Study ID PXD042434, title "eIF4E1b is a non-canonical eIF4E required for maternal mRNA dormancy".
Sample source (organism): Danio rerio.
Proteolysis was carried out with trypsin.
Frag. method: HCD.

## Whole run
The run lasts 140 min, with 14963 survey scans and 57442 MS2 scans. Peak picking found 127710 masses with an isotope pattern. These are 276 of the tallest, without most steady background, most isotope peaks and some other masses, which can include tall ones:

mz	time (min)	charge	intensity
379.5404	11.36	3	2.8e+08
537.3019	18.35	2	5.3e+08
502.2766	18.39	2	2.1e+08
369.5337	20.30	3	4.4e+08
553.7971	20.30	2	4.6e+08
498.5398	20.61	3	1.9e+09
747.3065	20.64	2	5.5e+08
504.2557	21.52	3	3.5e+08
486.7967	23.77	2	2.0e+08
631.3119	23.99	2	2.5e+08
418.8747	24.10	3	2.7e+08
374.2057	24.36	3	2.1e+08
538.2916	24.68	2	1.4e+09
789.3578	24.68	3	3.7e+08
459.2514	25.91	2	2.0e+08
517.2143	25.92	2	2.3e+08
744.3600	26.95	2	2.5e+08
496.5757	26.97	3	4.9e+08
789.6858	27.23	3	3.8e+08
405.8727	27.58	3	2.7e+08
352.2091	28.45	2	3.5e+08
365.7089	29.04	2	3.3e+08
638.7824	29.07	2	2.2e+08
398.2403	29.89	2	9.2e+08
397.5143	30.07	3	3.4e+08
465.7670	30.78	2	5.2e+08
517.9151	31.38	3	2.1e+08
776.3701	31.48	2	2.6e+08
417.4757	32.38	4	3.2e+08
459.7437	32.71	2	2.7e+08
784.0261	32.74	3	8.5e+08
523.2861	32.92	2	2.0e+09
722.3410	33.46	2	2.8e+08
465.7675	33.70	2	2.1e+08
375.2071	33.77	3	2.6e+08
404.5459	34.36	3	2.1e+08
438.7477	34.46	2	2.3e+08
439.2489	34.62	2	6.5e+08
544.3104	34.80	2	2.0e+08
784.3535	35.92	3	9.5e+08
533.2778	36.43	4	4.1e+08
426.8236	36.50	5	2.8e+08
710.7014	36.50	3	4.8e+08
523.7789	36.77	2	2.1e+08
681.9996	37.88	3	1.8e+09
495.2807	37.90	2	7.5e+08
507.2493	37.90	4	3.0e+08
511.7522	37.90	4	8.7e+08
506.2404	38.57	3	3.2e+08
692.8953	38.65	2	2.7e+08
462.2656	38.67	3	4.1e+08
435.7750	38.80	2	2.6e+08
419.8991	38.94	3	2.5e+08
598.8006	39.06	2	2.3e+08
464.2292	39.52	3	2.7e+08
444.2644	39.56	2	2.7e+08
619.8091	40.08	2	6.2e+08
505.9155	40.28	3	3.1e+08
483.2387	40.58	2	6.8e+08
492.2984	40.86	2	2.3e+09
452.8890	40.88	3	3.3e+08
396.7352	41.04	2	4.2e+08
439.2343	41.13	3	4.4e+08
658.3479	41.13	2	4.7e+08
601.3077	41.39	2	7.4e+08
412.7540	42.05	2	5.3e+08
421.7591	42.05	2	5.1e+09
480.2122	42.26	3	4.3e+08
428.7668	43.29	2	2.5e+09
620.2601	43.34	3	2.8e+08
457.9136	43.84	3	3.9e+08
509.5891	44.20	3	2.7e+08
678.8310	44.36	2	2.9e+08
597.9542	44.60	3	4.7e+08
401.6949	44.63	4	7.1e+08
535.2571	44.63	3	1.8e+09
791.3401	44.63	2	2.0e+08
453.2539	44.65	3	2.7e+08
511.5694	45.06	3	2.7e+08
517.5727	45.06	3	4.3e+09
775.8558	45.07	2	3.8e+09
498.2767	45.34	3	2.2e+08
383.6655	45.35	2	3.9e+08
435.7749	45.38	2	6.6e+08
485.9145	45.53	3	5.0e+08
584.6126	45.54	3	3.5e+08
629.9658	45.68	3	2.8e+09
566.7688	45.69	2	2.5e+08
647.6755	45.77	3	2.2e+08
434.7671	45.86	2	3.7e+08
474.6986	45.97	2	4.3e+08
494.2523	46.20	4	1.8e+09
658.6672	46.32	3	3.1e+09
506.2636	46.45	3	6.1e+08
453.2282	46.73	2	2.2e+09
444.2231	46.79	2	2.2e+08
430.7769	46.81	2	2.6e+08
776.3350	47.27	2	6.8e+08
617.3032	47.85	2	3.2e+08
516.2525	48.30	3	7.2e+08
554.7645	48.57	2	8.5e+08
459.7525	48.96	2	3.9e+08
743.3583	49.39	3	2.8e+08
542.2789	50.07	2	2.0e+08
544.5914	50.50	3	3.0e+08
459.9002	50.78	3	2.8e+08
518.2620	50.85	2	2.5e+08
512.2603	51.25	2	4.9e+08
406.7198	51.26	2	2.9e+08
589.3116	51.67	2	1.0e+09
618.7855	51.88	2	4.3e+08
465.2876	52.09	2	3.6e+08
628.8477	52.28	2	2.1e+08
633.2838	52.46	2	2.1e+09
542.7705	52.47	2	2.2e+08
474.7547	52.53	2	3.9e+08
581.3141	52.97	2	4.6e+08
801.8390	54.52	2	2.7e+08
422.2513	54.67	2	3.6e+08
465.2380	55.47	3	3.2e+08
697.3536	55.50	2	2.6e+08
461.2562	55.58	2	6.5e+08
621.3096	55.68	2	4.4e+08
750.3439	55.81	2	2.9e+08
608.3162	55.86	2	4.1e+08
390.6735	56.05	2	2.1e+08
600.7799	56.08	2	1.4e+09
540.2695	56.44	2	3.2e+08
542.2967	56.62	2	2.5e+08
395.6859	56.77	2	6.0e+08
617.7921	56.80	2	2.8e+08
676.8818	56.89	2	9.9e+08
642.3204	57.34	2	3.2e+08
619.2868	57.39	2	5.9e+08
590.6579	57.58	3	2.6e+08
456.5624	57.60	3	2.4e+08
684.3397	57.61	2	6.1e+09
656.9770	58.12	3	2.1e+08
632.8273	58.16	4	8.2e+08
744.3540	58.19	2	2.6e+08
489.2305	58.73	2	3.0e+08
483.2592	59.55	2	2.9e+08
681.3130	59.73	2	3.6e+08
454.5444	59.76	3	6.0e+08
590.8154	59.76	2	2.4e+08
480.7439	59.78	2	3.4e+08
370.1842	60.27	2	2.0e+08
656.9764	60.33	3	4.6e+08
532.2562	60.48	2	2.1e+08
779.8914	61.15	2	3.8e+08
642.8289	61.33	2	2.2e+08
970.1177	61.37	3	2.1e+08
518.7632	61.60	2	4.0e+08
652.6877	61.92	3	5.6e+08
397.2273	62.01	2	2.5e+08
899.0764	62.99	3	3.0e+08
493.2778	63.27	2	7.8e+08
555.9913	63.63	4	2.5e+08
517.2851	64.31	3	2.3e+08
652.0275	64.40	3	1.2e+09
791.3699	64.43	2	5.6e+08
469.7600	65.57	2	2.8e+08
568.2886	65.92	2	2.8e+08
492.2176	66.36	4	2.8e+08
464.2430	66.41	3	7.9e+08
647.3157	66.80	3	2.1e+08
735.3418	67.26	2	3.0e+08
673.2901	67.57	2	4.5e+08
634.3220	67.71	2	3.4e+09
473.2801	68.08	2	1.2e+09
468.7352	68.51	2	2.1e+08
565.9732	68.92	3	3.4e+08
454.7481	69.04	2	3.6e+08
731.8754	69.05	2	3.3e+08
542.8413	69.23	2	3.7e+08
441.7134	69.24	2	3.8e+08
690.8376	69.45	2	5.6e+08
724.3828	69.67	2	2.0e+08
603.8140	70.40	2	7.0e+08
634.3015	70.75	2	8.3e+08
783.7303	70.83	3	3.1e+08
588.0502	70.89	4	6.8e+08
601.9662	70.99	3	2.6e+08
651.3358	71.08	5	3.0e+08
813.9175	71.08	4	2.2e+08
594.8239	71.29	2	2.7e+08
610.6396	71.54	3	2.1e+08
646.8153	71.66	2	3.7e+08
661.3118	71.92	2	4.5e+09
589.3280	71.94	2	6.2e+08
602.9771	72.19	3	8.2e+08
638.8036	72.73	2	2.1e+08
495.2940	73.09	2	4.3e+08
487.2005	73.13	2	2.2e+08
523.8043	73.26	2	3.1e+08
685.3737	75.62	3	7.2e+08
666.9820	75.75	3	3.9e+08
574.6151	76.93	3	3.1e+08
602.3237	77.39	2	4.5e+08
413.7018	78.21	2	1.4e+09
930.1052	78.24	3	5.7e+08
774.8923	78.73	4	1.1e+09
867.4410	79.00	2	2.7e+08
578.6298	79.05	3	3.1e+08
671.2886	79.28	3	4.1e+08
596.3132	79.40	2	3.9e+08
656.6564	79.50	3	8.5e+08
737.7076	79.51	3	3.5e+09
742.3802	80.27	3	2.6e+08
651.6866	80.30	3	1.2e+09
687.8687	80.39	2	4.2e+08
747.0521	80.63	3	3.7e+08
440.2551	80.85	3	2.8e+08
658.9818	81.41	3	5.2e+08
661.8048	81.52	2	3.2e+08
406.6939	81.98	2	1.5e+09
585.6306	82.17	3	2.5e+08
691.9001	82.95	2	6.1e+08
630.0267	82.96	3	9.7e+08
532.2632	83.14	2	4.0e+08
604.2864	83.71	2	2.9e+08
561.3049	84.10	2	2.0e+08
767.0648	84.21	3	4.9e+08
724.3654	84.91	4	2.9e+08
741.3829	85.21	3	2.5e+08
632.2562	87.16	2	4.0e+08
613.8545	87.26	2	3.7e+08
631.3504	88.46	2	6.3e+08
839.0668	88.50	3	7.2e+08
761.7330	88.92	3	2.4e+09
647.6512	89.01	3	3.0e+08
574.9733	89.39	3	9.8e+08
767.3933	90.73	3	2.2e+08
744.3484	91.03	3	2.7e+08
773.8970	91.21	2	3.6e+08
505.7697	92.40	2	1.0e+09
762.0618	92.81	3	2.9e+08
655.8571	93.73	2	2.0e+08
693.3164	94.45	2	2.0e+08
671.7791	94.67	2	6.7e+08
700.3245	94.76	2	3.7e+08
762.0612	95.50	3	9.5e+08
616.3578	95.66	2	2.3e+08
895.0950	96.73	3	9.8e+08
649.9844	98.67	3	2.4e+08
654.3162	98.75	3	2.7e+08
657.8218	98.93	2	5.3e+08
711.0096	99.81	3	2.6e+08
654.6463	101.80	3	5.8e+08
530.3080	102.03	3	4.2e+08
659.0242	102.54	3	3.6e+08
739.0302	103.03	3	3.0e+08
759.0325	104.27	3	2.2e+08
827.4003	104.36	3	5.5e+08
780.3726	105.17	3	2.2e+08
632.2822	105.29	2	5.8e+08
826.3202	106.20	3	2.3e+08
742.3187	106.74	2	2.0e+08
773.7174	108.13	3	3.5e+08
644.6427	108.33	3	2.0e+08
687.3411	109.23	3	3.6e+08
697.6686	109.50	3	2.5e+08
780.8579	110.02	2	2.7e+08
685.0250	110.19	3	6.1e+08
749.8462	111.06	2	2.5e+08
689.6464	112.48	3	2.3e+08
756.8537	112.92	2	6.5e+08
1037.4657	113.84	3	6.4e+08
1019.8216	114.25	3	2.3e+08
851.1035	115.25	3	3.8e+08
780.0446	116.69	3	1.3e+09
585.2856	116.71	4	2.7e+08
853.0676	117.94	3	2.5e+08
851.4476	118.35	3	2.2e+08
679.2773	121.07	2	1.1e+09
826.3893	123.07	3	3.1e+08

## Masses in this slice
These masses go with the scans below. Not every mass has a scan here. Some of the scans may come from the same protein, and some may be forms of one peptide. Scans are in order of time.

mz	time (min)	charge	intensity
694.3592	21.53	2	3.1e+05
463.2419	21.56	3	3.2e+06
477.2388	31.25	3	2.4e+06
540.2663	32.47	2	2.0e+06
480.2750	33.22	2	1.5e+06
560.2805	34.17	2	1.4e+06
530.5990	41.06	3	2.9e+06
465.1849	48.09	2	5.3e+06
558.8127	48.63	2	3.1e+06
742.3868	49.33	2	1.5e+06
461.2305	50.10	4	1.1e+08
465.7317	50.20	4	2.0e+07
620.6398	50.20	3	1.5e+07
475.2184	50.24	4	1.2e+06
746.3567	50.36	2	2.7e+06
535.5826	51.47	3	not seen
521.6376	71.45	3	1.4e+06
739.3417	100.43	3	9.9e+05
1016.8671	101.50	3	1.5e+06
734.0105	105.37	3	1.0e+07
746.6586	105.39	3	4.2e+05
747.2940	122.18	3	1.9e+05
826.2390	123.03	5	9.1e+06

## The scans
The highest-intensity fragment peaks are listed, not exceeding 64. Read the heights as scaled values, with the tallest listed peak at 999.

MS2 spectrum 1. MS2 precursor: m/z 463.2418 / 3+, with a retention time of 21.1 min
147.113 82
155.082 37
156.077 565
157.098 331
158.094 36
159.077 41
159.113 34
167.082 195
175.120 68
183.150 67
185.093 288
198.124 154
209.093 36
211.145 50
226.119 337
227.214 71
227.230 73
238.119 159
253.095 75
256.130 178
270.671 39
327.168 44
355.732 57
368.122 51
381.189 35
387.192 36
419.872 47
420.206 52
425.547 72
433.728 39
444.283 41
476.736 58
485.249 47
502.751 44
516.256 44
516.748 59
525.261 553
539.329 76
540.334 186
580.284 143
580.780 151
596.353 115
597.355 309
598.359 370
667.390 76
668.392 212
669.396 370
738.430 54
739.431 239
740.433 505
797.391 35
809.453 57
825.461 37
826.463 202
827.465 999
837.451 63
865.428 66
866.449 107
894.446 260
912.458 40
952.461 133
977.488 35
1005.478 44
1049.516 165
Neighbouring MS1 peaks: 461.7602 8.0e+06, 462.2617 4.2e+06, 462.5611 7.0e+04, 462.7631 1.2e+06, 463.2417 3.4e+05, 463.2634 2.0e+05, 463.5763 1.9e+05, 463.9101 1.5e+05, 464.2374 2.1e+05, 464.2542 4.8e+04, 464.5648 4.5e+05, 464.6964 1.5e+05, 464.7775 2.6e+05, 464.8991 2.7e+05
Ion assignments:
156.077: y1 +H
381.189: y3 +PQ
865.428: y8
952.461: y9 +S
476.736: y9^2
1049.516: y10 +P
525.261: y10^2
425.547: y12^3 +PQ
211.145: b2 +LP
516.256: y10-H2O^2
516.748: y10-NH3^2
580.284: y11-H2O^2
580.780: y11-NH3^2
183.150: a2
485.249: int. PSSGR
Leading candidate: LPQPSSGRPSPQH (prob. 99%)
Protein: NADH dehydrogenase [ubiquinone] flavoprotein 3, mitochondrial isoform X1 (ndufv3, A0A8M3BCF6)

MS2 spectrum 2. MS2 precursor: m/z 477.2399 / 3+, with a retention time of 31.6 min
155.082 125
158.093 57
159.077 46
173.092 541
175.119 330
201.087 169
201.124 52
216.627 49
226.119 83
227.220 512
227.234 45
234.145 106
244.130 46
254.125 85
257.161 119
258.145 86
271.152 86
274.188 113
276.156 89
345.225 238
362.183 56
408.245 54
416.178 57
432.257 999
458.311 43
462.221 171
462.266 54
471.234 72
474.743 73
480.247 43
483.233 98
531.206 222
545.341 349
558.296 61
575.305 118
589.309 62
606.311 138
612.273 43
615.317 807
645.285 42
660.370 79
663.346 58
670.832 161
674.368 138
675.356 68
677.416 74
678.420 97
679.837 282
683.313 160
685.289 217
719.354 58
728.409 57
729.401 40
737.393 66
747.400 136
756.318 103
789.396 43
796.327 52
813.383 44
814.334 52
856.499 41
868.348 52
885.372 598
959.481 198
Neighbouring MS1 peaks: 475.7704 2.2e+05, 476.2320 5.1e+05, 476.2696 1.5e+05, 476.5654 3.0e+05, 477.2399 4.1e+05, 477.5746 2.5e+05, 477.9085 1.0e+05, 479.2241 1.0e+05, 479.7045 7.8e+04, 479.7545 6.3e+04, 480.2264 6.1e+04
Ion assignments:
175.119: y1 +R
274.188: y2 +V
345.225: y3 +A
432.257: y4 +S
545.341: y5 +L
660.370: y6 +D
747.400: y7 +S
959.481: y9 +PD
480.247: y9^2
558.296: y10^2 +R
615.317: y11^2 +N
679.837: y12^2 +E
201.087: b2 +AE
471.234: b4 +NR
683.313: b6 +PD
885.372: b8 +SD
158.093: y1-NH3
257.161: y2-NH3
606.311: y11-H2O^2
670.832: y12-H2O^2
868.348: b8-NH3
173.092: a2
159.077: int. SA
201.124: int. LS
258.145: int. SAV
271.152: int. NR
483.233: int. NRPD
Leading candidate: AENRPDSDLSAVR (prob. 99%)
Protein: a variant or close relative of Cytoplasmic polyadenylation element-binding protein 1 (cpeb1, Q9YGX5)

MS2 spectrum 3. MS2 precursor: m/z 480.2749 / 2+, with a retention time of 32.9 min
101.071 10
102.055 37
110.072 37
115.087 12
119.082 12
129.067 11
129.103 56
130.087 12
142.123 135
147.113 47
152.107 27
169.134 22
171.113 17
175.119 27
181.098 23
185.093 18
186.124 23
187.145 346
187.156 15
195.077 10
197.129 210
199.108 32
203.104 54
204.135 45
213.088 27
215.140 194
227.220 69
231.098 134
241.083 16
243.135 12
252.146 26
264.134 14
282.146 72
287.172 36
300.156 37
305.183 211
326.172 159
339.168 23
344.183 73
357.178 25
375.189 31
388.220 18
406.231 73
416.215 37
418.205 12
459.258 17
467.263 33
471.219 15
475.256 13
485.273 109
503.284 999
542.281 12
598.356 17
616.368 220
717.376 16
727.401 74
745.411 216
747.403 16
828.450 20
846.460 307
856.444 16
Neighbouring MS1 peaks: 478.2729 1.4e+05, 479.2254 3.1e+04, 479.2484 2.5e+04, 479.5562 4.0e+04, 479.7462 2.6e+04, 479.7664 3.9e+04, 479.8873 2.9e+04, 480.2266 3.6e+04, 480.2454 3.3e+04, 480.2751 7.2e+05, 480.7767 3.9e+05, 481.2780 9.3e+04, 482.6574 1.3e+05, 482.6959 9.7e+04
Ion assignments:
147.113: y1 +K
204.135: y2 +G
305.183: y3 +T
406.231: y4 +T
503.284: y5 +P
252.146: y5^2
616.368: y6 +I
745.411: y7 +E
846.460: y8 +T
215.140: b2 +IT
344.183: b3 +E
129.103: y1-H2O
130.087: y1-NH3
186.124: y2-H2O
287.172: y3-H2O
388.220: y4-H2O
485.273: y5-H2O
598.356: y6-H2O
727.401: y7-H2O
828.450: y8-H2O
197.129: b2-H2O
326.172: b3-H2O
187.145: a2
171.113: int. PT-CO
181.098: int. PT-H2O
185.093: int. TT-H2O
199.108: int. PT
203.104: int. TT
213.088: int. TE-H2O
231.098: int. TE
243.135: int. EI
282.146: int. PTT-H2O
300.156: int. PTT
357.178: int. PTTG
102.055: Imm-E
Leading candidate: ITEIPTTGK (prob. 99%)
Protein: NADH dehydrogenase [ubiquinone] flavoprotein 3, mitochondrial isoform X1 (ndufv3, A0A8M3BCF6)

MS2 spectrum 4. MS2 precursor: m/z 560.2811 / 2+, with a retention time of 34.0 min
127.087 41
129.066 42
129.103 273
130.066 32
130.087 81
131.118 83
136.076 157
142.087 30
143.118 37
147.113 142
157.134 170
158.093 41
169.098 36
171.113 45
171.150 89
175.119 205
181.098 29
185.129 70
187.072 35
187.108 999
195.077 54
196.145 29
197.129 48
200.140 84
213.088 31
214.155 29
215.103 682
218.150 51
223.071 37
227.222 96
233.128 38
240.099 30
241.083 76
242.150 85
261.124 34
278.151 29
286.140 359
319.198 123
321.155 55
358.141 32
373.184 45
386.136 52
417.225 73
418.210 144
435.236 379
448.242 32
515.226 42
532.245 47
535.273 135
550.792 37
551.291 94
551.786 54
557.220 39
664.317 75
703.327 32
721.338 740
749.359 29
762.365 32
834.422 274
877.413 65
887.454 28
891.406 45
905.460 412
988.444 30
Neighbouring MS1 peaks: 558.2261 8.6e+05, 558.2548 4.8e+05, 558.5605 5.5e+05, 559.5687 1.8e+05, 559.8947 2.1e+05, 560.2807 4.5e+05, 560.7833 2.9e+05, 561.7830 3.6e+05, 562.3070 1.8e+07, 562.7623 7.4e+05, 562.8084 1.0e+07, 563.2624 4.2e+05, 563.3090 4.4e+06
Ion assignments:
147.113: y1 +K
218.150: y2 +A
319.198: y3 +T
448.242: y4 +E
535.273: y5 +S
664.317: y6 +E
721.338: y7 +G
834.422: y8 +L
905.460: y9 +A
215.103: b2 +DV
286.140: b3 +A
129.103: y1-H2O
130.087: y1-NH3
200.140: y2-H2O
703.327: y7-H2O
887.454: y9-H2O
187.108: a2
143.118: int. VA-CO
157.134: int. AL-CO
171.113: int. VA
185.129: int. AL
187.072: int. GE
242.150: int. ALG
Leading candidate: DVALGESETAK (prob. 99%)
Protein: NADH dehydrogenase [ubiquinone] flavoprotein 3, mitochondrial isoform X1 (ndufv3, A0A8M3BCF6)

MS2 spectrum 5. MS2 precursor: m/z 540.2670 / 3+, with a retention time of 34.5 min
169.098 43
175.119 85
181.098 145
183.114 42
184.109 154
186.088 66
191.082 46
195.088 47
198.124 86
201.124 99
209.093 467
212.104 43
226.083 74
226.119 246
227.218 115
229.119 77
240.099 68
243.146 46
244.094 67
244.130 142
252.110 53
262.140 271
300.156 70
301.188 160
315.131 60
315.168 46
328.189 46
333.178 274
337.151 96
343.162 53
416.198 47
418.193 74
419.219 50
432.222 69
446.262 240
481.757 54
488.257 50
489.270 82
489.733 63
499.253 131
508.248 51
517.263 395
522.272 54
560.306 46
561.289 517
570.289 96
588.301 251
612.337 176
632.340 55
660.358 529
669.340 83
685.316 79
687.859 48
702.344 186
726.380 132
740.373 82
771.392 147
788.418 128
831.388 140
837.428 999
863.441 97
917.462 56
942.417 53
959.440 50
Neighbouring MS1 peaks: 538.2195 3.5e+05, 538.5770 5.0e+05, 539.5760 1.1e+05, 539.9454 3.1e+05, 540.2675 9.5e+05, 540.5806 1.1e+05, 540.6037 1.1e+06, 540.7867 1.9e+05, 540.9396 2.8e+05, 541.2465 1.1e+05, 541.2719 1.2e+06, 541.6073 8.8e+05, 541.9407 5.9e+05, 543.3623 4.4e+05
Ion assignments:
262.140: y2 +DK
333.178: y3 +A
446.262: y4 +L
561.289: y5 +D
660.358: y6 +V
788.418: y7 +Q
917.462: y8 +E
244.130: b2 +KD
418.193: b4 +SS
517.263: b5 +V
588.301: b6 +A
702.344: b7 +N
831.388: b8 +E
416.198: b8^2
959.440: b9 +Q
315.168: y3-H2O
771.392: y7-NH3
226.119: b2-H2O
499.253: b5-H2O
570.289: b6-H2O
685.316: b7-NH3
343.162: b7-NH3^2
942.417: b9-NH3
489.270: a5
560.306: a6
186.088: int. AN
201.124: int. DL-CO
226.083: int. NE-H2O
229.119: int. DL
244.094: int. NE
300.156: int. DLA
315.131: int. ANE
328.189: int. VDL
Leading candidate: KDSSVANEQVDLADK (prob. 90%)
Protein: NADH dehydrogenase [ubiquinone] flavoprotein 3, mitochondrial isoform X1 (ndufv3, A0A8M3BCF6)
Likely co-fragmented peptide: EPQTTVVHNPVDGPK, 3+, precursor 539.95. Ions: y3 301.188, y6 612.337, y7 726.380, y8 863.441

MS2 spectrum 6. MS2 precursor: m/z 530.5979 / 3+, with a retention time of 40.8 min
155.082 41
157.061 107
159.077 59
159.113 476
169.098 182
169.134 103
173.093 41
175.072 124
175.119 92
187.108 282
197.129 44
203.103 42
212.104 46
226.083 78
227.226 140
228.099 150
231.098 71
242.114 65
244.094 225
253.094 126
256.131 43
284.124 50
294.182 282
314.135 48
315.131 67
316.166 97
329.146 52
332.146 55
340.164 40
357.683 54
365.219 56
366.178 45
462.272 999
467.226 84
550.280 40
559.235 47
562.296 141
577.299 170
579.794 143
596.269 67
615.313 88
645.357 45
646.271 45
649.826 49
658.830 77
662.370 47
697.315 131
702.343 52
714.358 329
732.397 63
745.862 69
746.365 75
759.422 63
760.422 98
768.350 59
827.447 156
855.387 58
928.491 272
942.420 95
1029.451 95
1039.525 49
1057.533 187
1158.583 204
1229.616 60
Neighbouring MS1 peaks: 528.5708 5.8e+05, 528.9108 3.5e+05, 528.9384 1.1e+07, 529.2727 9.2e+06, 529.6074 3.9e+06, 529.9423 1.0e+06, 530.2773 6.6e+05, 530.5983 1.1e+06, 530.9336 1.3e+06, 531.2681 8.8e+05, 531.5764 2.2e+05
Ion assignments:
294.182: y2 +FK
365.219: y3 +A
462.272: y4 +P
577.299: y5 +D
714.358: y6 +H
357.683: y6^2
827.447: y7 +I
928.491: y8 +T
1057.533: y9 +E
1158.583: y10 +T
579.794: y10^2
1229.616: y11 +A
615.313: y11^2
658.830: y12^2 +S
702.343: y13^2 +S
745.862: y14^2 +S
187.108: b2 +VS
1039.525: y9-H2O
649.826: y12-H2O^2
169.098: b2-H2O
256.131: b3-H2O
159.113: a2
155.082: int. AT-H2O
157.061: int. SS-H2O
159.077: int. SA
173.093: int. AT
175.072: int. SS
203.103: int. TE-CO
231.098: int. TE
253.094: int. HD
284.124: int. DPA
314.135: int. TET-H2O
316.166: int. PAF
332.146: int. TET
366.178: int. IHD
467.226: int. TIHD
746.365: y14^2 13C
Leading candidate: VSSSATETIHDPAFK (prob. 99%)
Protein: NADH dehydrogenase [ubiquinone] flavoprotein 3, mitochondrial isoform X1 (ndufv3, A0A8M3BCF6)

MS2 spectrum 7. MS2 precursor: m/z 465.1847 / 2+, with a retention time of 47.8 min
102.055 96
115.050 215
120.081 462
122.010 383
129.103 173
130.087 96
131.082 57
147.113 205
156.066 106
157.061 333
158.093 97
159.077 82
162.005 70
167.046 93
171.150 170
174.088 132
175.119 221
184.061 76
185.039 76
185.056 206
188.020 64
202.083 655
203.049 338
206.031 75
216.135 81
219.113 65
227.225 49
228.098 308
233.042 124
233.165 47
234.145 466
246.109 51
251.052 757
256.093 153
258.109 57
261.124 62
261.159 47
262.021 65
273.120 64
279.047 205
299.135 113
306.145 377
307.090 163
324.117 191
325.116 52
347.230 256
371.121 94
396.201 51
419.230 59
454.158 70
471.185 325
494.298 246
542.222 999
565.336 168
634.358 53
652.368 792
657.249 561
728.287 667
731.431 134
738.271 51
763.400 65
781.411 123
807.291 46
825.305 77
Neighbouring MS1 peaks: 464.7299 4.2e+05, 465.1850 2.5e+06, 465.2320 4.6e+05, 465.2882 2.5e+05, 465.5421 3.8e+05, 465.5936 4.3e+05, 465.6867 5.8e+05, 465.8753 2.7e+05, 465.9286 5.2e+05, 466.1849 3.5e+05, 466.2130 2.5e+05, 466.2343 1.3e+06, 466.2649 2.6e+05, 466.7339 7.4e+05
Ion assignments:
175.119: y1 +R
324.117: y2 +C[+45.9877]
471.185: y3 +F
542.222: y4 +A
657.249: y5 +D
728.287: y6 +A
202.083: b2 +SN
273.120: b3 +A
158.093: y1-NH3
307.090: y2-NH3
454.158: y3-NH3
825.305: y7-NH3
185.056: b2-NH3
256.093: b3-NH3
371.121: b4-NH3
174.088: a2
219.113: int. AF
258.109: int. ADA
120.081: Imm-F
Leading candidate: SNADAFC[+45.9877]R (prob. 90%)
Protein: Cytoplasmic polyadenylation element-binding protein 1 (cpeb1, Q9YGX5)

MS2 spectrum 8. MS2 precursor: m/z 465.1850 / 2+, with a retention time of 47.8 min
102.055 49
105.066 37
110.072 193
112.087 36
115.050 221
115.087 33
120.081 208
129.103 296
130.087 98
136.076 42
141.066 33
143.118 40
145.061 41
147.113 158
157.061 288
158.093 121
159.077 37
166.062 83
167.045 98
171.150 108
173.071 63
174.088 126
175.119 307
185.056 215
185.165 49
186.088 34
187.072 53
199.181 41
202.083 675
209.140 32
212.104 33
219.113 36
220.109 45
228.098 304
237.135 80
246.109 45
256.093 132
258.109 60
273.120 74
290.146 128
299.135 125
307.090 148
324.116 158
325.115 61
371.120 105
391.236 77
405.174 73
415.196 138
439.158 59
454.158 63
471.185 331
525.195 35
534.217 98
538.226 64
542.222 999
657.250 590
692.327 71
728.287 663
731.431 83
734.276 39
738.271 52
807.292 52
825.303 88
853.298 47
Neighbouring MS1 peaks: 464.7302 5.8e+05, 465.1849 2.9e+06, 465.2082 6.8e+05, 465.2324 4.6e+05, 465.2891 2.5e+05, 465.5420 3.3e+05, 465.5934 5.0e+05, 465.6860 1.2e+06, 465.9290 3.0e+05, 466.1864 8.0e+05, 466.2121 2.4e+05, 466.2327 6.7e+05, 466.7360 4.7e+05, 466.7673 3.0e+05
The same precursor as scan 7 and at about the same time. Shared peaks include that scan's b2, b3, y1, y2, y3, y4, y5 and y6.
Ion assignments:
175.119: y1 +R
324.116: y2 +C[+45.9877]
471.185: y3 +F
542.222: y4 +A
657.250: y5 +D
728.287: y6 +A
202.083: b2 +SN
273.120: b3 +A
158.093: y1-NH3
307.090: y2-NH3
454.158: y3-NH3
525.195: y4-NH3
825.303: y7-NH3
185.056: b2-NH3
256.093: b3-NH3
371.120: b4-NH3
174.088: a2
159.077: int. AD-CO
186.088: int. NA
187.072: int. AD
219.113: int. AF
258.109: int. ADA
112.087: Imm-R-NH3
120.081: Imm-F
Leading candidate: SNADAFC[+45.9877]R (prob. 90%)
Protein: Cytoplasmic polyadenylation element-binding protein 1 (cpeb1, Q9YGX5)

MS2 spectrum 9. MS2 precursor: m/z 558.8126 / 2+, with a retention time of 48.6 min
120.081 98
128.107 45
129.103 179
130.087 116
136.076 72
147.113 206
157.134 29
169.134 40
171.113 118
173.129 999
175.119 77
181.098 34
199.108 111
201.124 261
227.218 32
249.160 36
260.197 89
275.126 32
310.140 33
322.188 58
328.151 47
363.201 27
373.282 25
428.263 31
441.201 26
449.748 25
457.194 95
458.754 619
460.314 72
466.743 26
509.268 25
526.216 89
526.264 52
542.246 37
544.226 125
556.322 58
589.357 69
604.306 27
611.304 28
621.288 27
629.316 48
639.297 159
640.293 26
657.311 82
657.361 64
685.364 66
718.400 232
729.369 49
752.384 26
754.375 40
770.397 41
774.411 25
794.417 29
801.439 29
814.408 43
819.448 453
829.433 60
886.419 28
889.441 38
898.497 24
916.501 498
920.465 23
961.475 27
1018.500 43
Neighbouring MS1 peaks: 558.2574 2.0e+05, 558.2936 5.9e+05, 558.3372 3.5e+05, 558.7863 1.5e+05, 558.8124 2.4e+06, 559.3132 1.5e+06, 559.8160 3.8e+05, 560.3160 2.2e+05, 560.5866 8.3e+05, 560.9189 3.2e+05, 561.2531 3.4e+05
Ion assignments:
147.113: y1 +K
260.197: y2 +I
373.282: y3 +I
460.314: y4 +S
589.357: y5 +E
718.400: y6 +E
819.448: y7 +T
916.501: y8 +P
458.754: y8^2
201.124: b2 +TV
657.311: b6
129.103: y1-H2O
130.087: y1-NH3
801.439: y7-H2O
898.497: y8-H2O
449.748: y8-H2O^2
639.297: b6-H2O
173.129: a2
629.316: a6
171.113: int. PT-CO
181.098: int. PT-H2O
199.108: int. PT
310.140: int. PTE-H2O
328.151: int. PTE
457.194: int. PTEE
544.226: int. PTEES
Leading candidate: TVPTEESIIK (prob. 99%)
Protein: NADH dehydrogenase [ubiquinone] flavoprotein 3, mitochondrial isoform X1 (ndufv3, A0A8M3BCF6)

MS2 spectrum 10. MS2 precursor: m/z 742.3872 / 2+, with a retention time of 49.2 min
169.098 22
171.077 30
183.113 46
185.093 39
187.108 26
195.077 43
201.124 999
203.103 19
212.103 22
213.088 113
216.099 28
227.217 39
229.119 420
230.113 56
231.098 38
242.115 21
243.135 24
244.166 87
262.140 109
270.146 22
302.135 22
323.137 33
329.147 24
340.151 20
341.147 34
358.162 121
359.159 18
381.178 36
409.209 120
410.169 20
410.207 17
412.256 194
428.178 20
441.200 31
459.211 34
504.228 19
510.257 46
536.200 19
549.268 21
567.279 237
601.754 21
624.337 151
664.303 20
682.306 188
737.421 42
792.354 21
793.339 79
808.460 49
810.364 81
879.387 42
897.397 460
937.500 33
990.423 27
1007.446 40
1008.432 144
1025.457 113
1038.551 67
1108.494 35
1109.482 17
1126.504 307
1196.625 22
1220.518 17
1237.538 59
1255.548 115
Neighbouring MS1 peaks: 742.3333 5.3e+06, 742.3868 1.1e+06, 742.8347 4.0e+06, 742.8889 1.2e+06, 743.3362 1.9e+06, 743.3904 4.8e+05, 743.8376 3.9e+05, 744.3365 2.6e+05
Ion assignments:
244.166: y2 +PK
412.256: y4 +PA
624.337: y6 +PD
737.421: y7 +I
808.460: y8 +A
937.500: y9 +E
1038.551: y10 +T
1196.625: y12 +SA
187.108: b2 +VS
510.257: y5-NH3
169.098: b2-H2O
270.146: b3-H2O
Leading candidate: VSTSATEAIPDPAPK (prob. 90%)
Protein: NADH dehydrogenase [ubiquinone] flavoprotein 3, mitochondrial isoform X1 (ndufv3, A0A8M3BCF6)

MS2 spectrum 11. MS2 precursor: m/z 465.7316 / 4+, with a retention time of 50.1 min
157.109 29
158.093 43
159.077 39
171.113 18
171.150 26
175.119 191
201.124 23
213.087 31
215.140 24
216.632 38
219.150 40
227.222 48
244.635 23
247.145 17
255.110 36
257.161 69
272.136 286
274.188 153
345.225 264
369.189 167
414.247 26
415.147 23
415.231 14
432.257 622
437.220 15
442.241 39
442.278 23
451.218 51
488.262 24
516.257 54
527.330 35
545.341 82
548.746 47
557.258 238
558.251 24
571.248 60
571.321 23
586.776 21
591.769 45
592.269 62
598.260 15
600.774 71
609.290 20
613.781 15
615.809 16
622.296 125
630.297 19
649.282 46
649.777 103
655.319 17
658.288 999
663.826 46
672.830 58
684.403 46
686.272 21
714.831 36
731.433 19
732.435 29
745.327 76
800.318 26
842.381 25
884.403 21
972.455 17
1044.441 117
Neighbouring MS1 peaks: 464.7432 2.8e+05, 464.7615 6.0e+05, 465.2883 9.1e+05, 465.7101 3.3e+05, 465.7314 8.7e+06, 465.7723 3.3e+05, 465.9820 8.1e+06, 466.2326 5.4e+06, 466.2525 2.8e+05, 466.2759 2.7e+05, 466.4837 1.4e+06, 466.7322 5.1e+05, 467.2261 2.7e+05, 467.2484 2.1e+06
Ion assignments:
175.119: y1 +R
274.188: y2 +V
345.225: y3 +A
432.257: y4 +S
216.632: y4^2
545.341: y5 +L
615.809: y11^2
672.830: y12^2 +N
272.136: b2 +RD
369.189: b3 +P
516.257: b4 +F
630.297: b5 +N
745.327: b6 +D
451.218: b7^2 +R
557.258: b9^2 +PD
600.774: b10^2 +S
658.288: b11^2 +D
714.831: b12^2 +L
157.109: y1-H2O
158.093: y1-NH3
257.161: y2-NH3
414.247: y4-H2O
415.231: y4-NH3
527.330: y5-H2O
663.826: y12-H2O^2
255.110: b2-NH3
884.403: b7-NH3
548.746: b9-NH3^2
591.769: b10-H2O^2
649.282: b11-H2O^2
649.777: b11-NH3^2
488.262: a4
159.077: int. SA
171.113: int. AV
201.124: int. LS
213.087: int. DP
415.147: int. PDSD
592.269: b10-H2O^2 13C
Leading candidate: RDPFNDRPDSDLSAVR (prob. 99%)
Protein: Cytoplasmic polyadenylation element-binding protein 1 (cpeb1, Q9YGX5)

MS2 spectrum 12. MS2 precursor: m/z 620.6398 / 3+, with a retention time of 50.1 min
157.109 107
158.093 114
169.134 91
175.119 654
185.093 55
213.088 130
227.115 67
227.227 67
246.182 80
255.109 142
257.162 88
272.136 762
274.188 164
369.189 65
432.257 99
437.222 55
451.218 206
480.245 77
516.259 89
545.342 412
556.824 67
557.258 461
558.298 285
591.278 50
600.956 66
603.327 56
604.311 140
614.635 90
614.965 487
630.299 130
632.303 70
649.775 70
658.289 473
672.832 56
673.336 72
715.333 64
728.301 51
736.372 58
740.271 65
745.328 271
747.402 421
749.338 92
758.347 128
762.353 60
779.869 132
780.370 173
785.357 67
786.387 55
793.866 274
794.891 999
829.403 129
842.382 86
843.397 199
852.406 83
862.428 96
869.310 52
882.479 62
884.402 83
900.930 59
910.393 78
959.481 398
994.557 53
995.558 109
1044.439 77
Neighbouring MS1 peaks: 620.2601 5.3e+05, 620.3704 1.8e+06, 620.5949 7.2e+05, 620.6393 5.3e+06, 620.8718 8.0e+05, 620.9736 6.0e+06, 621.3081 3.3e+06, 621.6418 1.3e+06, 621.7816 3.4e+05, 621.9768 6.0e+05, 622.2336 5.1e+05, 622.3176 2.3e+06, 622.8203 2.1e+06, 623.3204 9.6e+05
Same neutral mass as scan 11, at another charge and at about the same time. Recurring here: that scan's b7^2, b9^2, b11^2, y1, y2, y4, y5 and y12^2.
Ion assignments:
175.119: y1 +R
274.188: y2 +V
432.257: y4 +SA
545.342: y5 +L
747.402: y7 +SD
862.428: y8 +D
959.481: y9 +P
480.245: y9^2
558.298: y10^2 +R
672.832: y12^2 +ND
794.891: y14^2 +PF
852.406: y15^2 +D
272.136: b2 +RD
369.189: b3 +P
516.259: b4 +F
630.299: b5 +N
745.328: b6 +D
451.218: b7^2 +R
557.258: b9^2 +PD
658.289: b11^2 +SD
758.347: b13^2 +LS
793.866: b14^2 +A
843.397: b15^2 +V
157.109: y1-H2O
158.093: y1-NH3
257.162: y2-NH3
255.109: b2-NH3
728.301: b6-NH3
884.402: b7-NH3
649.775: b11-NH3^2
749.338: b13-H2O^2
785.357: b14-NH3^2
614.635: prec-H2O^3
614.965: prec-NH3^3
185.093: int. DP-CO
213.088: int. DP
673.336: y12^2 13C
Leading candidate: RDPFNDRPDSDLSAVR (prob. 99%)
Protein: Cytoplasmic polyadenylation element-binding protein 1 (cpeb1, Q9YGX5)

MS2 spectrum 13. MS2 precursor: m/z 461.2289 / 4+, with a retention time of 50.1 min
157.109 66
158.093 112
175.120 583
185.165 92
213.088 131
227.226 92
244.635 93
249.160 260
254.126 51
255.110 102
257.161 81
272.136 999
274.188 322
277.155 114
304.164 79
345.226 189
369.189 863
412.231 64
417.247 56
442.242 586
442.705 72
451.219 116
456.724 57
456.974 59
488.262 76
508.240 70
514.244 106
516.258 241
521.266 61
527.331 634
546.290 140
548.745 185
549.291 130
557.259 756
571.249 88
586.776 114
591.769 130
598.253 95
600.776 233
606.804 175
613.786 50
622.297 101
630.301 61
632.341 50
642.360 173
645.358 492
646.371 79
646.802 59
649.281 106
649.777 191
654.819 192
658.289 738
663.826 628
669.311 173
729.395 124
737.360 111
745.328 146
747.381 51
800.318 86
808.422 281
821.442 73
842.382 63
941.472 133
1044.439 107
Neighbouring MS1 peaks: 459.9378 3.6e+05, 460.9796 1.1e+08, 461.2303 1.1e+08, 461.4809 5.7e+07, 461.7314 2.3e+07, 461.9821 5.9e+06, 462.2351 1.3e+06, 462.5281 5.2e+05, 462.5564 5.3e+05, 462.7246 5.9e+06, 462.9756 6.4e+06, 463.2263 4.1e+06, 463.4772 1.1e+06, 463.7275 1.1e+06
Relative to scan 11, this peptide measures about 18.01 Da lighter. Shared peaks include that scan's b6, b7^2, b9^2, b10^2, b11^2, y1, y2 and y3. Moved by the same mass, divided by the ion's charge: that scan's y5 to 527.331, y11^2 to 606.804, y12^2 to 663.826.
Ion assignments:
175.120: y1 +R
274.188: y2 +V
345.226: y3 +A
527.331: y5 +LS[Dehydrated]
642.360: y6 +D
729.395: y7 +S
941.472: y9 +PD
549.291: y10^2 +R
606.804: y11^2 +D
663.826: y12^2 +N
737.360: y13^2 +F
272.136: b2 +RD
369.189: b3 +P
516.258: b4 +F
630.301: b5 +N
745.328: b6 +D
451.219: b7^2 +R
557.259: b9^2 +PD
600.776: b10^2 +S
658.289: b11^2 +D
157.109: y1-H2O
158.093: y1-NH3
257.161: y2-NH3
654.819: y12-H2O^2
254.126: b2-H2O
255.110: b2-NH3
442.705: b7-NH3^2
548.745: b9-NH3^2
591.769: b10-H2O^2
649.281: b11-H2O^2
649.777: b11-NH3^2
488.262: a4
456.724: prec-H2O^4
456.974: prec-NH3^4
213.088: int. DP
Leading candidate: RDPFNDRPDSDLS[Dehydrated]AVR (prob. 85%)
Protein: Cytoplasmic polyadenylation element-binding protein 1 (cpeb1, Q9YGX5)

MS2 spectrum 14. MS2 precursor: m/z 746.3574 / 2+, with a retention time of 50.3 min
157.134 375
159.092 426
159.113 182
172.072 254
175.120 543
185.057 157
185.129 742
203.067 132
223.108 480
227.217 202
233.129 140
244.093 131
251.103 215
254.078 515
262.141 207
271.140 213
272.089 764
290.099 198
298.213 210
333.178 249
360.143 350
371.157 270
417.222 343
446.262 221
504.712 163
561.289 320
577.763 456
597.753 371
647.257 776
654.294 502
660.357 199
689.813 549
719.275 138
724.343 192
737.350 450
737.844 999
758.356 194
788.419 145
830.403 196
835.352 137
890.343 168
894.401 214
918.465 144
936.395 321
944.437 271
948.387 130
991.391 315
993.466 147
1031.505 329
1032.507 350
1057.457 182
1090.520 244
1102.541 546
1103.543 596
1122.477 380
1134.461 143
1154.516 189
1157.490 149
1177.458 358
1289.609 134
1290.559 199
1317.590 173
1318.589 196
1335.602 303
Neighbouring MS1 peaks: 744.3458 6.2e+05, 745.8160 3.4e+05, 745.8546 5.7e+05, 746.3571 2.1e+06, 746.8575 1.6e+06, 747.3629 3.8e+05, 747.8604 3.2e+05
Ion assignments:
262.141: y2 +DK
333.178: y3 +A
446.262: y4 +L
561.289: y5 +D
660.357: y6 +V
788.419: y7 +Q
1031.505: y9 +NE
1102.541: y10 +A
203.067: b2 +DS
290.099: b3 +S
185.057: b2-H2O
272.089: b3-H2O
371.157: b4-H2O
1032.507: y9 13C
1103.543: y10 13C
Leading candidate: DSSVANEQVDLADK as its M+1 isotope (prob. 99%)
Protein: NADH dehydrogenase [ubiquinone] flavoprotein 3, mitochondrial isoform X1 (ndufv3, A0A8M3BCF6)

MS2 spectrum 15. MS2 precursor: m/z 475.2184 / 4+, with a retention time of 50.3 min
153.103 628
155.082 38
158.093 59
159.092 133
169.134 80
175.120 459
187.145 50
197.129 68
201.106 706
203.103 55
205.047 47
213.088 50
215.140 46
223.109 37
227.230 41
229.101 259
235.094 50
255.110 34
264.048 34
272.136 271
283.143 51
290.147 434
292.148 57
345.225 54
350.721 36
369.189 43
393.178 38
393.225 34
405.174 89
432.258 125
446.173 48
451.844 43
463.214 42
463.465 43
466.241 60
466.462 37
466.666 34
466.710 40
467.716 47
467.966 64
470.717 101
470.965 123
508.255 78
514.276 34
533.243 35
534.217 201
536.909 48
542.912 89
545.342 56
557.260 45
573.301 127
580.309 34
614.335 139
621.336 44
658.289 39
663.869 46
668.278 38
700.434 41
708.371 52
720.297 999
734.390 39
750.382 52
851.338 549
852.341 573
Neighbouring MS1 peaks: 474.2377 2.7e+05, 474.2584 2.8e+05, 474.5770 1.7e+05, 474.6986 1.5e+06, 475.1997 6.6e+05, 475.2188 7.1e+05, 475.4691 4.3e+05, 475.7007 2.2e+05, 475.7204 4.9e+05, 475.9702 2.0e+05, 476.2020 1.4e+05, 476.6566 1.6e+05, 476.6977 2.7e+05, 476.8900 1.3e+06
Ion assignments:
175.120: y1 +R
345.225: y3 +AV
432.258: y4 +S
545.342: y5 +L
393.178: y7^2 +SD[Cation:Ca]
542.912: y14^3
272.136: b2 +RD
369.189: b3 +P
557.260: b9^2
451.844: b11^3 +SD[Cation:Ca]
158.093: y1-NH3
255.110: b2-NH3
470.717: prec-H2O^4
470.965: prec-NH3^4
Leading candidate: RDPFNDRPDSDLSAVR and a calcium ion in place of two protons (+37.947 Da), position not fixed by the fragments (prob. 40%)
Protein: Cytoplasmic polyadenylation element-binding protein 1 (cpeb1, Q9YGX5), if the peptide is right

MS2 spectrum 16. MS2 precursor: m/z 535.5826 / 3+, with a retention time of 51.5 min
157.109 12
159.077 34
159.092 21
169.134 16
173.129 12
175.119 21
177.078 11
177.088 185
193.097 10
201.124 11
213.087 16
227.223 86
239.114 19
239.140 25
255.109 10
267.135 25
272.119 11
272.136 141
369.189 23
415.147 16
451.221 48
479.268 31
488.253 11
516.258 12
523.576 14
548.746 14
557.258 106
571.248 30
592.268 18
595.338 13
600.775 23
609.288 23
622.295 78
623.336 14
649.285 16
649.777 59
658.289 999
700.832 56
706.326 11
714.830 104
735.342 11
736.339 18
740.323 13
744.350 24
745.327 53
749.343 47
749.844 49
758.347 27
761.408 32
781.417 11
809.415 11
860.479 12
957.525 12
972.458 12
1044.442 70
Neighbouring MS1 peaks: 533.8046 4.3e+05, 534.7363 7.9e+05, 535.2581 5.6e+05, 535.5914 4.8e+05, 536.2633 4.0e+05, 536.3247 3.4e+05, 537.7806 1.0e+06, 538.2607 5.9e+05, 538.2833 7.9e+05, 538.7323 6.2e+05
Against scan 11, this peptide measures about 255.17 Da lighter. Shared peaks include scan 11's b3, b4, b6, b7^2, b9^2, b10^2, b11^2 and b12^2. Moved by the same mass: scan 11's y4 to 177.088 (y2 here).
Ion assignments:
177.088: y2 +SA
272.136: b2 +RD
369.189: b3 +P
516.258: b4 +F
745.327: b6 +ND
451.221: b7^2 +R
557.258: b9^2 +PD
600.775: b10^2 +S
658.289: b11^2 +D
714.830: b12^2 +L
758.347: b13^2 +S
159.077: y2-H2O
255.109: b2-NH3
548.746: b9-NH3^2
649.285: b11-H2O^2
649.777: b11-NH3^2
749.343: b13-H2O^2
173.129: int. LS-CO
201.124: int. LS
213.087: int. DP
415.147: int. PDSD
749.844: b13-H2O^2 13C
Leading candidate: RDPFNDRPDSDLSA (prob. 99%)
Protein: Cytoplasmic polyadenylation element-binding protein 1 (cpeb1, Q9YGX5)

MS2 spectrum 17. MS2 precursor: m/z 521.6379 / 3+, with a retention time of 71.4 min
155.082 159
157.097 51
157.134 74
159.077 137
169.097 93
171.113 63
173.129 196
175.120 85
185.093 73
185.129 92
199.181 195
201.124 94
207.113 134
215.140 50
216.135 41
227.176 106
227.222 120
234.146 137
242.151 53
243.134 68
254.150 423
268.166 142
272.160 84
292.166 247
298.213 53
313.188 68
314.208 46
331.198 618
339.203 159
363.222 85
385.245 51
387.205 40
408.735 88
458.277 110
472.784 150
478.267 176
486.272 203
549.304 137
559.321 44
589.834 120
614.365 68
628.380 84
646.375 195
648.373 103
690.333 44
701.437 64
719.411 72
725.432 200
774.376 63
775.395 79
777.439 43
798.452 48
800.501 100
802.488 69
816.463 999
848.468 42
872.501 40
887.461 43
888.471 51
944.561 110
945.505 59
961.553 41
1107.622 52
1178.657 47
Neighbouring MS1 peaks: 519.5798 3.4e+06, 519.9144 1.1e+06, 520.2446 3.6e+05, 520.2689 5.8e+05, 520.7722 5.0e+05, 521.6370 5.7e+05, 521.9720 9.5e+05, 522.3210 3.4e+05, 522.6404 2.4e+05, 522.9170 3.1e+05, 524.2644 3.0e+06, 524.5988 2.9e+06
Ion assignments:
234.146: y2 +SK
331.198: y3 +P
478.267: y4 +F
549.304: y5 +A
648.373: y6 +V
719.411: y7 +A
816.463: y8 +P
408.735: y8^2
944.561: y9 +K
472.784: y9^2
1107.622: y10 +Y
1178.657: y11 +A
589.834: y11^2
646.375: y12^2 +L
159.077: b2 +AS
272.160: b3 +L
385.245: b4 +L
216.135: y2-H2O
313.188: y3-H2O
157.097: y3-H2O^2
798.452: y8-H2O
254.150: b3-H2O
157.134: int. LA-CO
169.097: int. PA
171.113: int. AV
173.129: int. SL-CO
185.093: int. PS
185.129: int. LA
199.181: int. LL-CO
201.124: int. SL
227.176: int. LL
242.151: int. AVA
268.166: int. PAV
292.166: int. YK
298.213: int. LLA
314.208: int. SLL
339.203: int. PAVA
486.272: int. PAVAF
Leading candidate: ASLLAYKPAVAFPSK (prob. 99%)
Protein: NADH dehydrogenase [ubiquinone] flavoprotein 3, mitochondrial isoform X1 (ndufv3, A0A8M3BCF6)

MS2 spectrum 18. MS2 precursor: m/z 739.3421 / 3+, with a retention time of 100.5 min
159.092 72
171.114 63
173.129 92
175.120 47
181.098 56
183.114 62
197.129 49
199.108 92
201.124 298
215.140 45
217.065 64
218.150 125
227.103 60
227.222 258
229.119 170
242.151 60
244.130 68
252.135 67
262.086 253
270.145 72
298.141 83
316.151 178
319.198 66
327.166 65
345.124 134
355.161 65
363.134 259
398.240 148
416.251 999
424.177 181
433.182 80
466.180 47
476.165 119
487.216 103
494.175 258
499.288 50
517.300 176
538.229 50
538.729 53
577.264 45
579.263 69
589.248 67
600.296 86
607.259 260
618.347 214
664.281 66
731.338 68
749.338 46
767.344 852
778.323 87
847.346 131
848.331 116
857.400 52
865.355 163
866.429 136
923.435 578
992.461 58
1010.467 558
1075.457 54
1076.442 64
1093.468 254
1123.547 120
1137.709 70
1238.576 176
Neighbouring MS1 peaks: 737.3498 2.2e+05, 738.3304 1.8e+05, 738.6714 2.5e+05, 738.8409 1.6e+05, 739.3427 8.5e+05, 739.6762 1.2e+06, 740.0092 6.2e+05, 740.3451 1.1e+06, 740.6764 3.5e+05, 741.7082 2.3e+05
Ion assignments:
218.150: y2 +AK
319.198: y3 +T
416.251: y4 +P
517.300: y5 +T
618.347: y6 +T
767.344: y7 +C[+45.9877]
923.435: y9 +GV
1010.467: y10 +S
1123.547: y11 +L
1238.576: y12 +D
262.086: b2 +M[+15.9949]N
363.134: b3 +T
494.175: b4 +M
607.259: b5 +L
664.281: b6 +G
778.323: b7 +N
865.355: b8 +S
1093.468: b10 +LD
201.124: y2-NH3
398.240: y4-H2O
499.288: y5-H2O
749.338: y7-H2O
992.461: y10-H2O
345.124: b3-H2O
476.165: b4-H2O
589.248: b5-H2O
847.346: b8-H2O
848.331: b8-NH3
1075.457: b10-H2O
1076.442: b10-NH3
466.180: a4
579.263: a5
171.114: int. LG
181.098: int. TP-H2O
199.108: int. TP
229.119: int. LD
244.130: int. SGV
252.135: int. PTA-H2O
270.145: int. PTA
298.141: int. SLD-H2O
316.151: int. SLD
Leading candidate: M[+15.9949]NTMLGNSLDLSGVC[+45.9877]TTPTAK (prob. 90%)
Protein: Cytoplasmic polyadenylation element-binding protein 1 (cpeb1, Q9YGX5)

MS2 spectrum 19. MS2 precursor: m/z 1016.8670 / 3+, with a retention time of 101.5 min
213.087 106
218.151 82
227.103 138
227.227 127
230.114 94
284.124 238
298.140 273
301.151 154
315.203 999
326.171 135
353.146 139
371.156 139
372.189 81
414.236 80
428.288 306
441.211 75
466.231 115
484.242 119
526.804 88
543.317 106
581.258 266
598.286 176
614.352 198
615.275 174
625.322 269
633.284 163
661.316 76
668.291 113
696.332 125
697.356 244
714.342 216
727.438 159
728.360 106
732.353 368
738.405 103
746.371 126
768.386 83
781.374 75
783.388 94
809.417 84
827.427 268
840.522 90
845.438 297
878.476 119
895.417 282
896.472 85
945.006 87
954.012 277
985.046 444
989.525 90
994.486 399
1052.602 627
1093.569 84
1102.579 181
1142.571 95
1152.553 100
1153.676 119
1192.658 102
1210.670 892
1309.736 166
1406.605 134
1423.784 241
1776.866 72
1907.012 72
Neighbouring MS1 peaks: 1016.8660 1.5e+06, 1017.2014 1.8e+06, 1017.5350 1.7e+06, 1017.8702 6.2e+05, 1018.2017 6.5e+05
Ion assignments:
218.151: y2 +AK
315.203: y3 +P
428.288: y4 +I
543.317: y5 +D
614.352: y6 +A
727.438: y7 +I
840.522: y8 +I
1052.602: y10 +PD
526.804: y10^2
1210.670: y12 +GT
1309.736: y13 +V
1423.784: y14 +N
1907.012: y19
954.012: y19^2
989.525: y20^2 +A
1102.579: y22^2 +PE
661.316: b7
732.353: b8 +A
845.438: b9 +I
1142.571: b12 +PEA
1192.658: y12-H2O
896.472: y18-H2O^2
945.006: y19-H2O^2
1093.569: y22-H2O^2
714.342: b8-H2O
827.427: b9-H2O
213.087: int. PD
227.103: int. PE
230.114: int. TQ
284.124: int. PGE
298.140: int. PEA
301.151: int. ATQ
326.171: int. PDI
371.156: int. PGES
372.189: int. ATQA
414.236: int. TQAI
484.242: int. PGESL
581.258: int. PEAPGE
598.286: int. PGESLN
625.322: int. PDIIAD
Leading candidate: VSSSATQAIPEAPGESLNVGTPDIIADIPAK (prob. 99%)
Protein: NADH dehydrogenase [ubiquinone] flavoprotein 3, mitochondrial isoform X1 (ndufv3, A0A8M3BCF6)

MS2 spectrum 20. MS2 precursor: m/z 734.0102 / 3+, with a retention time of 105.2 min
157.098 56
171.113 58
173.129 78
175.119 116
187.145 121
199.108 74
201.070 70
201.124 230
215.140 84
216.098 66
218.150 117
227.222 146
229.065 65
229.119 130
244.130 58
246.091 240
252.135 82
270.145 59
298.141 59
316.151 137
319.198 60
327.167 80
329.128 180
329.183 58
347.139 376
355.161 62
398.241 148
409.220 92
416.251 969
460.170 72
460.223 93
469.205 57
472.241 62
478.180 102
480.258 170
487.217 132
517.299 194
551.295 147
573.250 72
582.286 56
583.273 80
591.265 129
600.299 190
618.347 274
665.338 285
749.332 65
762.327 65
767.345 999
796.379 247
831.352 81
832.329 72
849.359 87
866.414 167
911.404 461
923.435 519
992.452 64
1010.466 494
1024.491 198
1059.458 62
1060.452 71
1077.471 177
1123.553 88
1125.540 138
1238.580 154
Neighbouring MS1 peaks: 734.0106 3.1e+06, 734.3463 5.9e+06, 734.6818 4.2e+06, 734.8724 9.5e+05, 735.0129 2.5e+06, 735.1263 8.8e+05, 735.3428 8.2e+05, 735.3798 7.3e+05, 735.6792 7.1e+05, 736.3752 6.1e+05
Relative to scan 18, this peptide measures about 16.00 Da lighter. Shared peaks include that scan's y4, y5, y6, y7, y9, y10, y11 and y12. Shifted by that mass: scan 18's b2 to 246.091, b3 to 347.139, b4 to 478.180, b5 to 591.265, b7 to 762.327.
Ion assignments:
218.150: y2 +AK
319.198: y3 +T
416.251: y4 +P
517.299: y5 +T
618.347: y6 +T
767.345: y7 +C[+45.9877]
866.414: y8 +V
923.435: y9 +G
1010.466: y10 +S
1123.553: y11 +L
1238.580: y12 +D
246.091: b2 +MN
347.139: b3 +T
478.180: b4 +M
591.265: b5 +L
762.327: b7 +GN
849.359: b8 +S
1077.471: b10 +LD
201.124: y2-NH3
398.241: y4-H2O
749.332: y7-H2O
992.452: y10-H2O
796.379: y16-H2O^2
229.065: b2-NH3
329.128: b3-H2O
460.170: b4-H2O
573.250: b5-H2O
831.352: b8-H2O
832.329: b8-NH3
1059.458: b10-H2O
1060.452: b10-NH3
157.098: int. GV
171.113: int. LG
199.108: int. TP
216.098: int. NT
229.119: int. LD
244.130: int. SGV
252.135: int. PTA-H2O
270.145: int. PTA
298.141: int. SLD-H2O
316.151: int. SLD
460.223: int. NTML
Leading candidate: MNTMLGNSLDLSGVC[+45.9877]TTPTAK (prob. 90%)
Protein: Cytoplasmic polyadenylation element-binding protein 1 (cpeb1, Q9YGX5)
Likely co-fragmented peptide: LTQEQLDTFTLDMNAAYAR, 3+, precursor 734.36. Ions: y1 175.119, b2 215.140, y3 409.220, b4 472.241, y4 480.258, y5 551.295, b5 600.299, y6 665.338, y8 911.404, y9 1024.491, y10 1125.540

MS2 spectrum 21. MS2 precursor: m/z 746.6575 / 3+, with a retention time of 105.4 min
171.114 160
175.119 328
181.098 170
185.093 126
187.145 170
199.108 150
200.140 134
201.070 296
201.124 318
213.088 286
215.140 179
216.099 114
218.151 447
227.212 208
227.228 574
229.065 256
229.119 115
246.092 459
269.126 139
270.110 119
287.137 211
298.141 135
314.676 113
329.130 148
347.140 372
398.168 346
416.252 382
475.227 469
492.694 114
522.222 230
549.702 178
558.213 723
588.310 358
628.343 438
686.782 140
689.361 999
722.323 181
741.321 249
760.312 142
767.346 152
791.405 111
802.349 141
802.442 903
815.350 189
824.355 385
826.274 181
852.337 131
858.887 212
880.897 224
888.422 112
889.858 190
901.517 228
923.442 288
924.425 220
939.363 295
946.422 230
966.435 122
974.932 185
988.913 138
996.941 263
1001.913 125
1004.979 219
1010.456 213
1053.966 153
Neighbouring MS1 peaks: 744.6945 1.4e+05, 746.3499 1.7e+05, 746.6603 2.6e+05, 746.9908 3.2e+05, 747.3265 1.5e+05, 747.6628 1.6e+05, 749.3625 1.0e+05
Ion assignments:
218.151: y2 +AK
416.252: y4 +PT
767.346: y7 +C[+45.9877]TT
923.442: y9 +GV
824.355: y16^2
880.897: y17^2 +L
946.422: y18^2 +M
996.941: y19^2 +T
1053.966: y20^2 +N
246.092: b2 +MN
347.140: b3 +T
200.140: y2-H2O
201.124: y2-NH3
815.350: y16-H2O^2
229.065: b2-NH3
329.130: b3-H2O
Leading candidate: MNTMLGNSLDLSGVC[Methylthio]TTPTAK with a calcium ion in place of two protons (+37.947 Da) (unlocalised) (prob. 40%)
Protein: Cytoplasmic polyadenylation element-binding protein 1 (cpeb1, Q9YGX5), if the peptide is right

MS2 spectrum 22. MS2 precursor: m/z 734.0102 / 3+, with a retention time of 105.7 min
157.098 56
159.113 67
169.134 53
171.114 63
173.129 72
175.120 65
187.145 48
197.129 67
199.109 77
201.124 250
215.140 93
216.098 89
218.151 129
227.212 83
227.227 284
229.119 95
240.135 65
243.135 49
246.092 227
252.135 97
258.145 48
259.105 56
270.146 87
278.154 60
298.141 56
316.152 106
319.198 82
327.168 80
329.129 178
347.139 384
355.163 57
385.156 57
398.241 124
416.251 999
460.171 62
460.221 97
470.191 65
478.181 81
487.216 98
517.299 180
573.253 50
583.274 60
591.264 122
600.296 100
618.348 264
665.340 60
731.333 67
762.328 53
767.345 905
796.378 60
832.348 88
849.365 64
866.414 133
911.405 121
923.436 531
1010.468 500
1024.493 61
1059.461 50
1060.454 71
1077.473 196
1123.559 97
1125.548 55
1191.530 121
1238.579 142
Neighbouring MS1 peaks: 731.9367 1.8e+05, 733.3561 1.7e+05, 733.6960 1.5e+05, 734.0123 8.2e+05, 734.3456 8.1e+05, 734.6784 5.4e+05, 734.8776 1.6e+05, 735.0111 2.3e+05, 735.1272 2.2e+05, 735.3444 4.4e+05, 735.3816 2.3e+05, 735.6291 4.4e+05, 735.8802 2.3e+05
Same precursor as scan 20 and at about the same time. Recurring here: that scan's y5, y6, y7, y8, y9, y10, y11 and y12.
Ion assignments:
218.151: y2 +AK
319.198: y3 +T
416.251: y4 +P
517.299: y5 +T
618.348: y6 +T
767.345: y7 +C[+45.9877]
866.414: y8 +V
923.436: y9 +G
1010.468: y10 +S
1123.559: y11 +L
1238.579: y12 +D
246.092: b2 +MN
347.139: b3 +T
478.181: b4 +M
591.264: b5 +L
762.328: b7 +GN
849.365: b8 +S
1077.473: b10 +LD
201.124: y2-NH3
398.241: y4-H2O
796.378: y16-H2O^2
329.129: b3-H2O
460.171: b4-H2O
573.253: b5-H2O
1059.461: b10-H2O
1060.454: b10-NH3
157.098: int. GV
171.114: int. LG
199.109: int. TP
216.098: int. NT
229.119: int. LD
240.135: int. LSG-H2O
252.135: int. PTA-H2O
258.145: int. LSG
259.105: int. GNS
270.146: int. PTA
298.141: int. SLD-H2O
316.152: int. SLD
460.221: int. NTML
Leading candidate: MNTMLGNSLDLSGVC[+45.9877]TTPTAK (prob. 90%)
Protein: Cytoplasmic polyadenylation element-binding protein 1 (cpeb1, Q9YGX5)

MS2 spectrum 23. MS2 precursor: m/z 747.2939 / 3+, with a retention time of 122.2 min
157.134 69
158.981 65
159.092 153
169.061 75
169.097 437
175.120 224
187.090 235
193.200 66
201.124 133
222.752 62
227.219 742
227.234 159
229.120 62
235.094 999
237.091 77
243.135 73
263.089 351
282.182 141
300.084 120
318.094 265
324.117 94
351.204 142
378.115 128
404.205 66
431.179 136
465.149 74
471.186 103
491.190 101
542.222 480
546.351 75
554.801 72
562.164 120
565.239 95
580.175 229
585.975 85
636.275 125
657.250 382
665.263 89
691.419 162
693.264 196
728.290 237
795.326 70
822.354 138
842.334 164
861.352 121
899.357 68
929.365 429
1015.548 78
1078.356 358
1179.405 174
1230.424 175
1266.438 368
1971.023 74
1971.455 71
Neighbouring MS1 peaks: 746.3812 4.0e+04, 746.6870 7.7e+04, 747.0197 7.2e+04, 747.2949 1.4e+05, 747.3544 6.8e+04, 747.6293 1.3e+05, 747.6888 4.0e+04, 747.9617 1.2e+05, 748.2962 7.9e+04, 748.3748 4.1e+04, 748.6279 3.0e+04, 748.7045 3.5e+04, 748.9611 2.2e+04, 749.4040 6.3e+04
Against scan 8, this peptide measures about 1310.50 Da heavier. The peaks in common include that scan's y1, y2, y3, y4, y5 and y6.
Ion assignments:
175.120: y1 +R
324.117: y2 +C[+45.9877]
471.186: y3 +F
542.222: y4 +A
657.250: y5 +D
728.290: y6 +A
842.334: y7 +N
929.365: y8 +S
1078.356: y9 +C[+45.9877]
1179.405: y10 +T
1266.438: y11 +S
263.089: b2 +C[+45.9877]L
378.115: b3 +D
465.149: b4 +S
580.175: b5 +D
693.264: b6 +I
861.352: b8 +PA
562.164: b5-H2O
235.094: a2
665.263: a6
169.097: int. PA
201.124: int. LS
229.120: int. LD
282.182: int. IPA
300.084: int. DSD-H2O
318.094: int. DSD
431.179: int. LDSD
Leading candidate: C[+45.9877]LDSDIPALSTC[+45.9877]SNADAFC[+45.9877]R (prob. 90%)
Protein: Cytoplasmic polyadenylation element-binding protein 1 (cpeb1, Q9YGX5)

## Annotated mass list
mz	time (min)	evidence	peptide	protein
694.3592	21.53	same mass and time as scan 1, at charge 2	LPQPSSGRPSPQH	ndufv3
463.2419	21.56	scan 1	LPQPSSGRPSPQH	ndufv3
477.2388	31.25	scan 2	AENRPDSDLSAVR	a variant or close relative of cpeb1
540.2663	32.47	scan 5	KDSSVANEQVDLADK	ndufv3
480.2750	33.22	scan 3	ITEIPTTGK	ndufv3
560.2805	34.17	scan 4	DVALGESETAK	ndufv3
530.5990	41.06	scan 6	VSSSATETIHDPAFK	ndufv3
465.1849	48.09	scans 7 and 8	SNADAFC[+45.9877]R	cpeb1
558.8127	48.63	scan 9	TVPTEESIIK	ndufv3
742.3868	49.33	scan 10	VSTSATEAIPDPAPK	ndufv3
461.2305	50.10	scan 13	RDPFNDRPDSDLS[Dehydrated]AVR	cpeb1
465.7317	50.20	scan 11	RDPFNDRPDSDLSAVR	cpeb1
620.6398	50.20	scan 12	RDPFNDRPDSDLSAVR	cpeb1
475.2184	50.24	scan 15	RDPFNDRPDSDLSAVR plus a calcium ion in place of two protons (+37.947 Da), site not determined (only a guess)	cpeb1, if the peptide is right
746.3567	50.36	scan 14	DSSVANEQVDLADK as its M+1 isotope	ndufv3
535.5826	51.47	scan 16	RDPFNDRPDSDLSA	cpeb1
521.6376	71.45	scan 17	ASLLAYKPAVAFPSK	ndufv3
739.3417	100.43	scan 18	M[+15.9949]NTMLGNSLDLSGVC[+45.9877]TTPTAK	cpeb1
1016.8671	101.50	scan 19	VSSSATQAIPEAPGESLNVGTPDIIADIPAK	ndufv3
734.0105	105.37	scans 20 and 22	MNTMLGNSLDLSGVC[+45.9877]TTPTAK	cpeb1
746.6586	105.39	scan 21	MNTMLGNSLDLSGVC[Methylthio]TTPTAK, carrying a calcium ion in place of two protons (+37.947 Da) at an undetermined site (only a guess)	cpeb1, if the peptide is right
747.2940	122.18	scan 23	C[+45.9877]LDSDIPALSTC[+45.9877]SNADAFC[+45.9877]R	cpeb1
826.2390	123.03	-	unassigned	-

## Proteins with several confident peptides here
- Scans 1, 3, 4, 5, 6, 9, 10, 14, 17 and 19: 10 peptides of NADH dehydrogenase [ubiquinone] flavoprotein 3, mitochondrial isoform X1 (ndufv3, A0A8M3BCF6). These scans cover residues 62-76, 86-96, 127-135, 193-207, 296-310, 326-371, 375-384 and 504-516 of its 516 residues.
- Scans 2, 7, 8, 11, 12, 13, 16, 18, 20, 22 and 23: 6 peptides of Cytoplasmic polyadenylation element-binding protein 1 (cpeb1, Q9YGX5) or of its close relatives. Scans 15 and 21 may belong here too.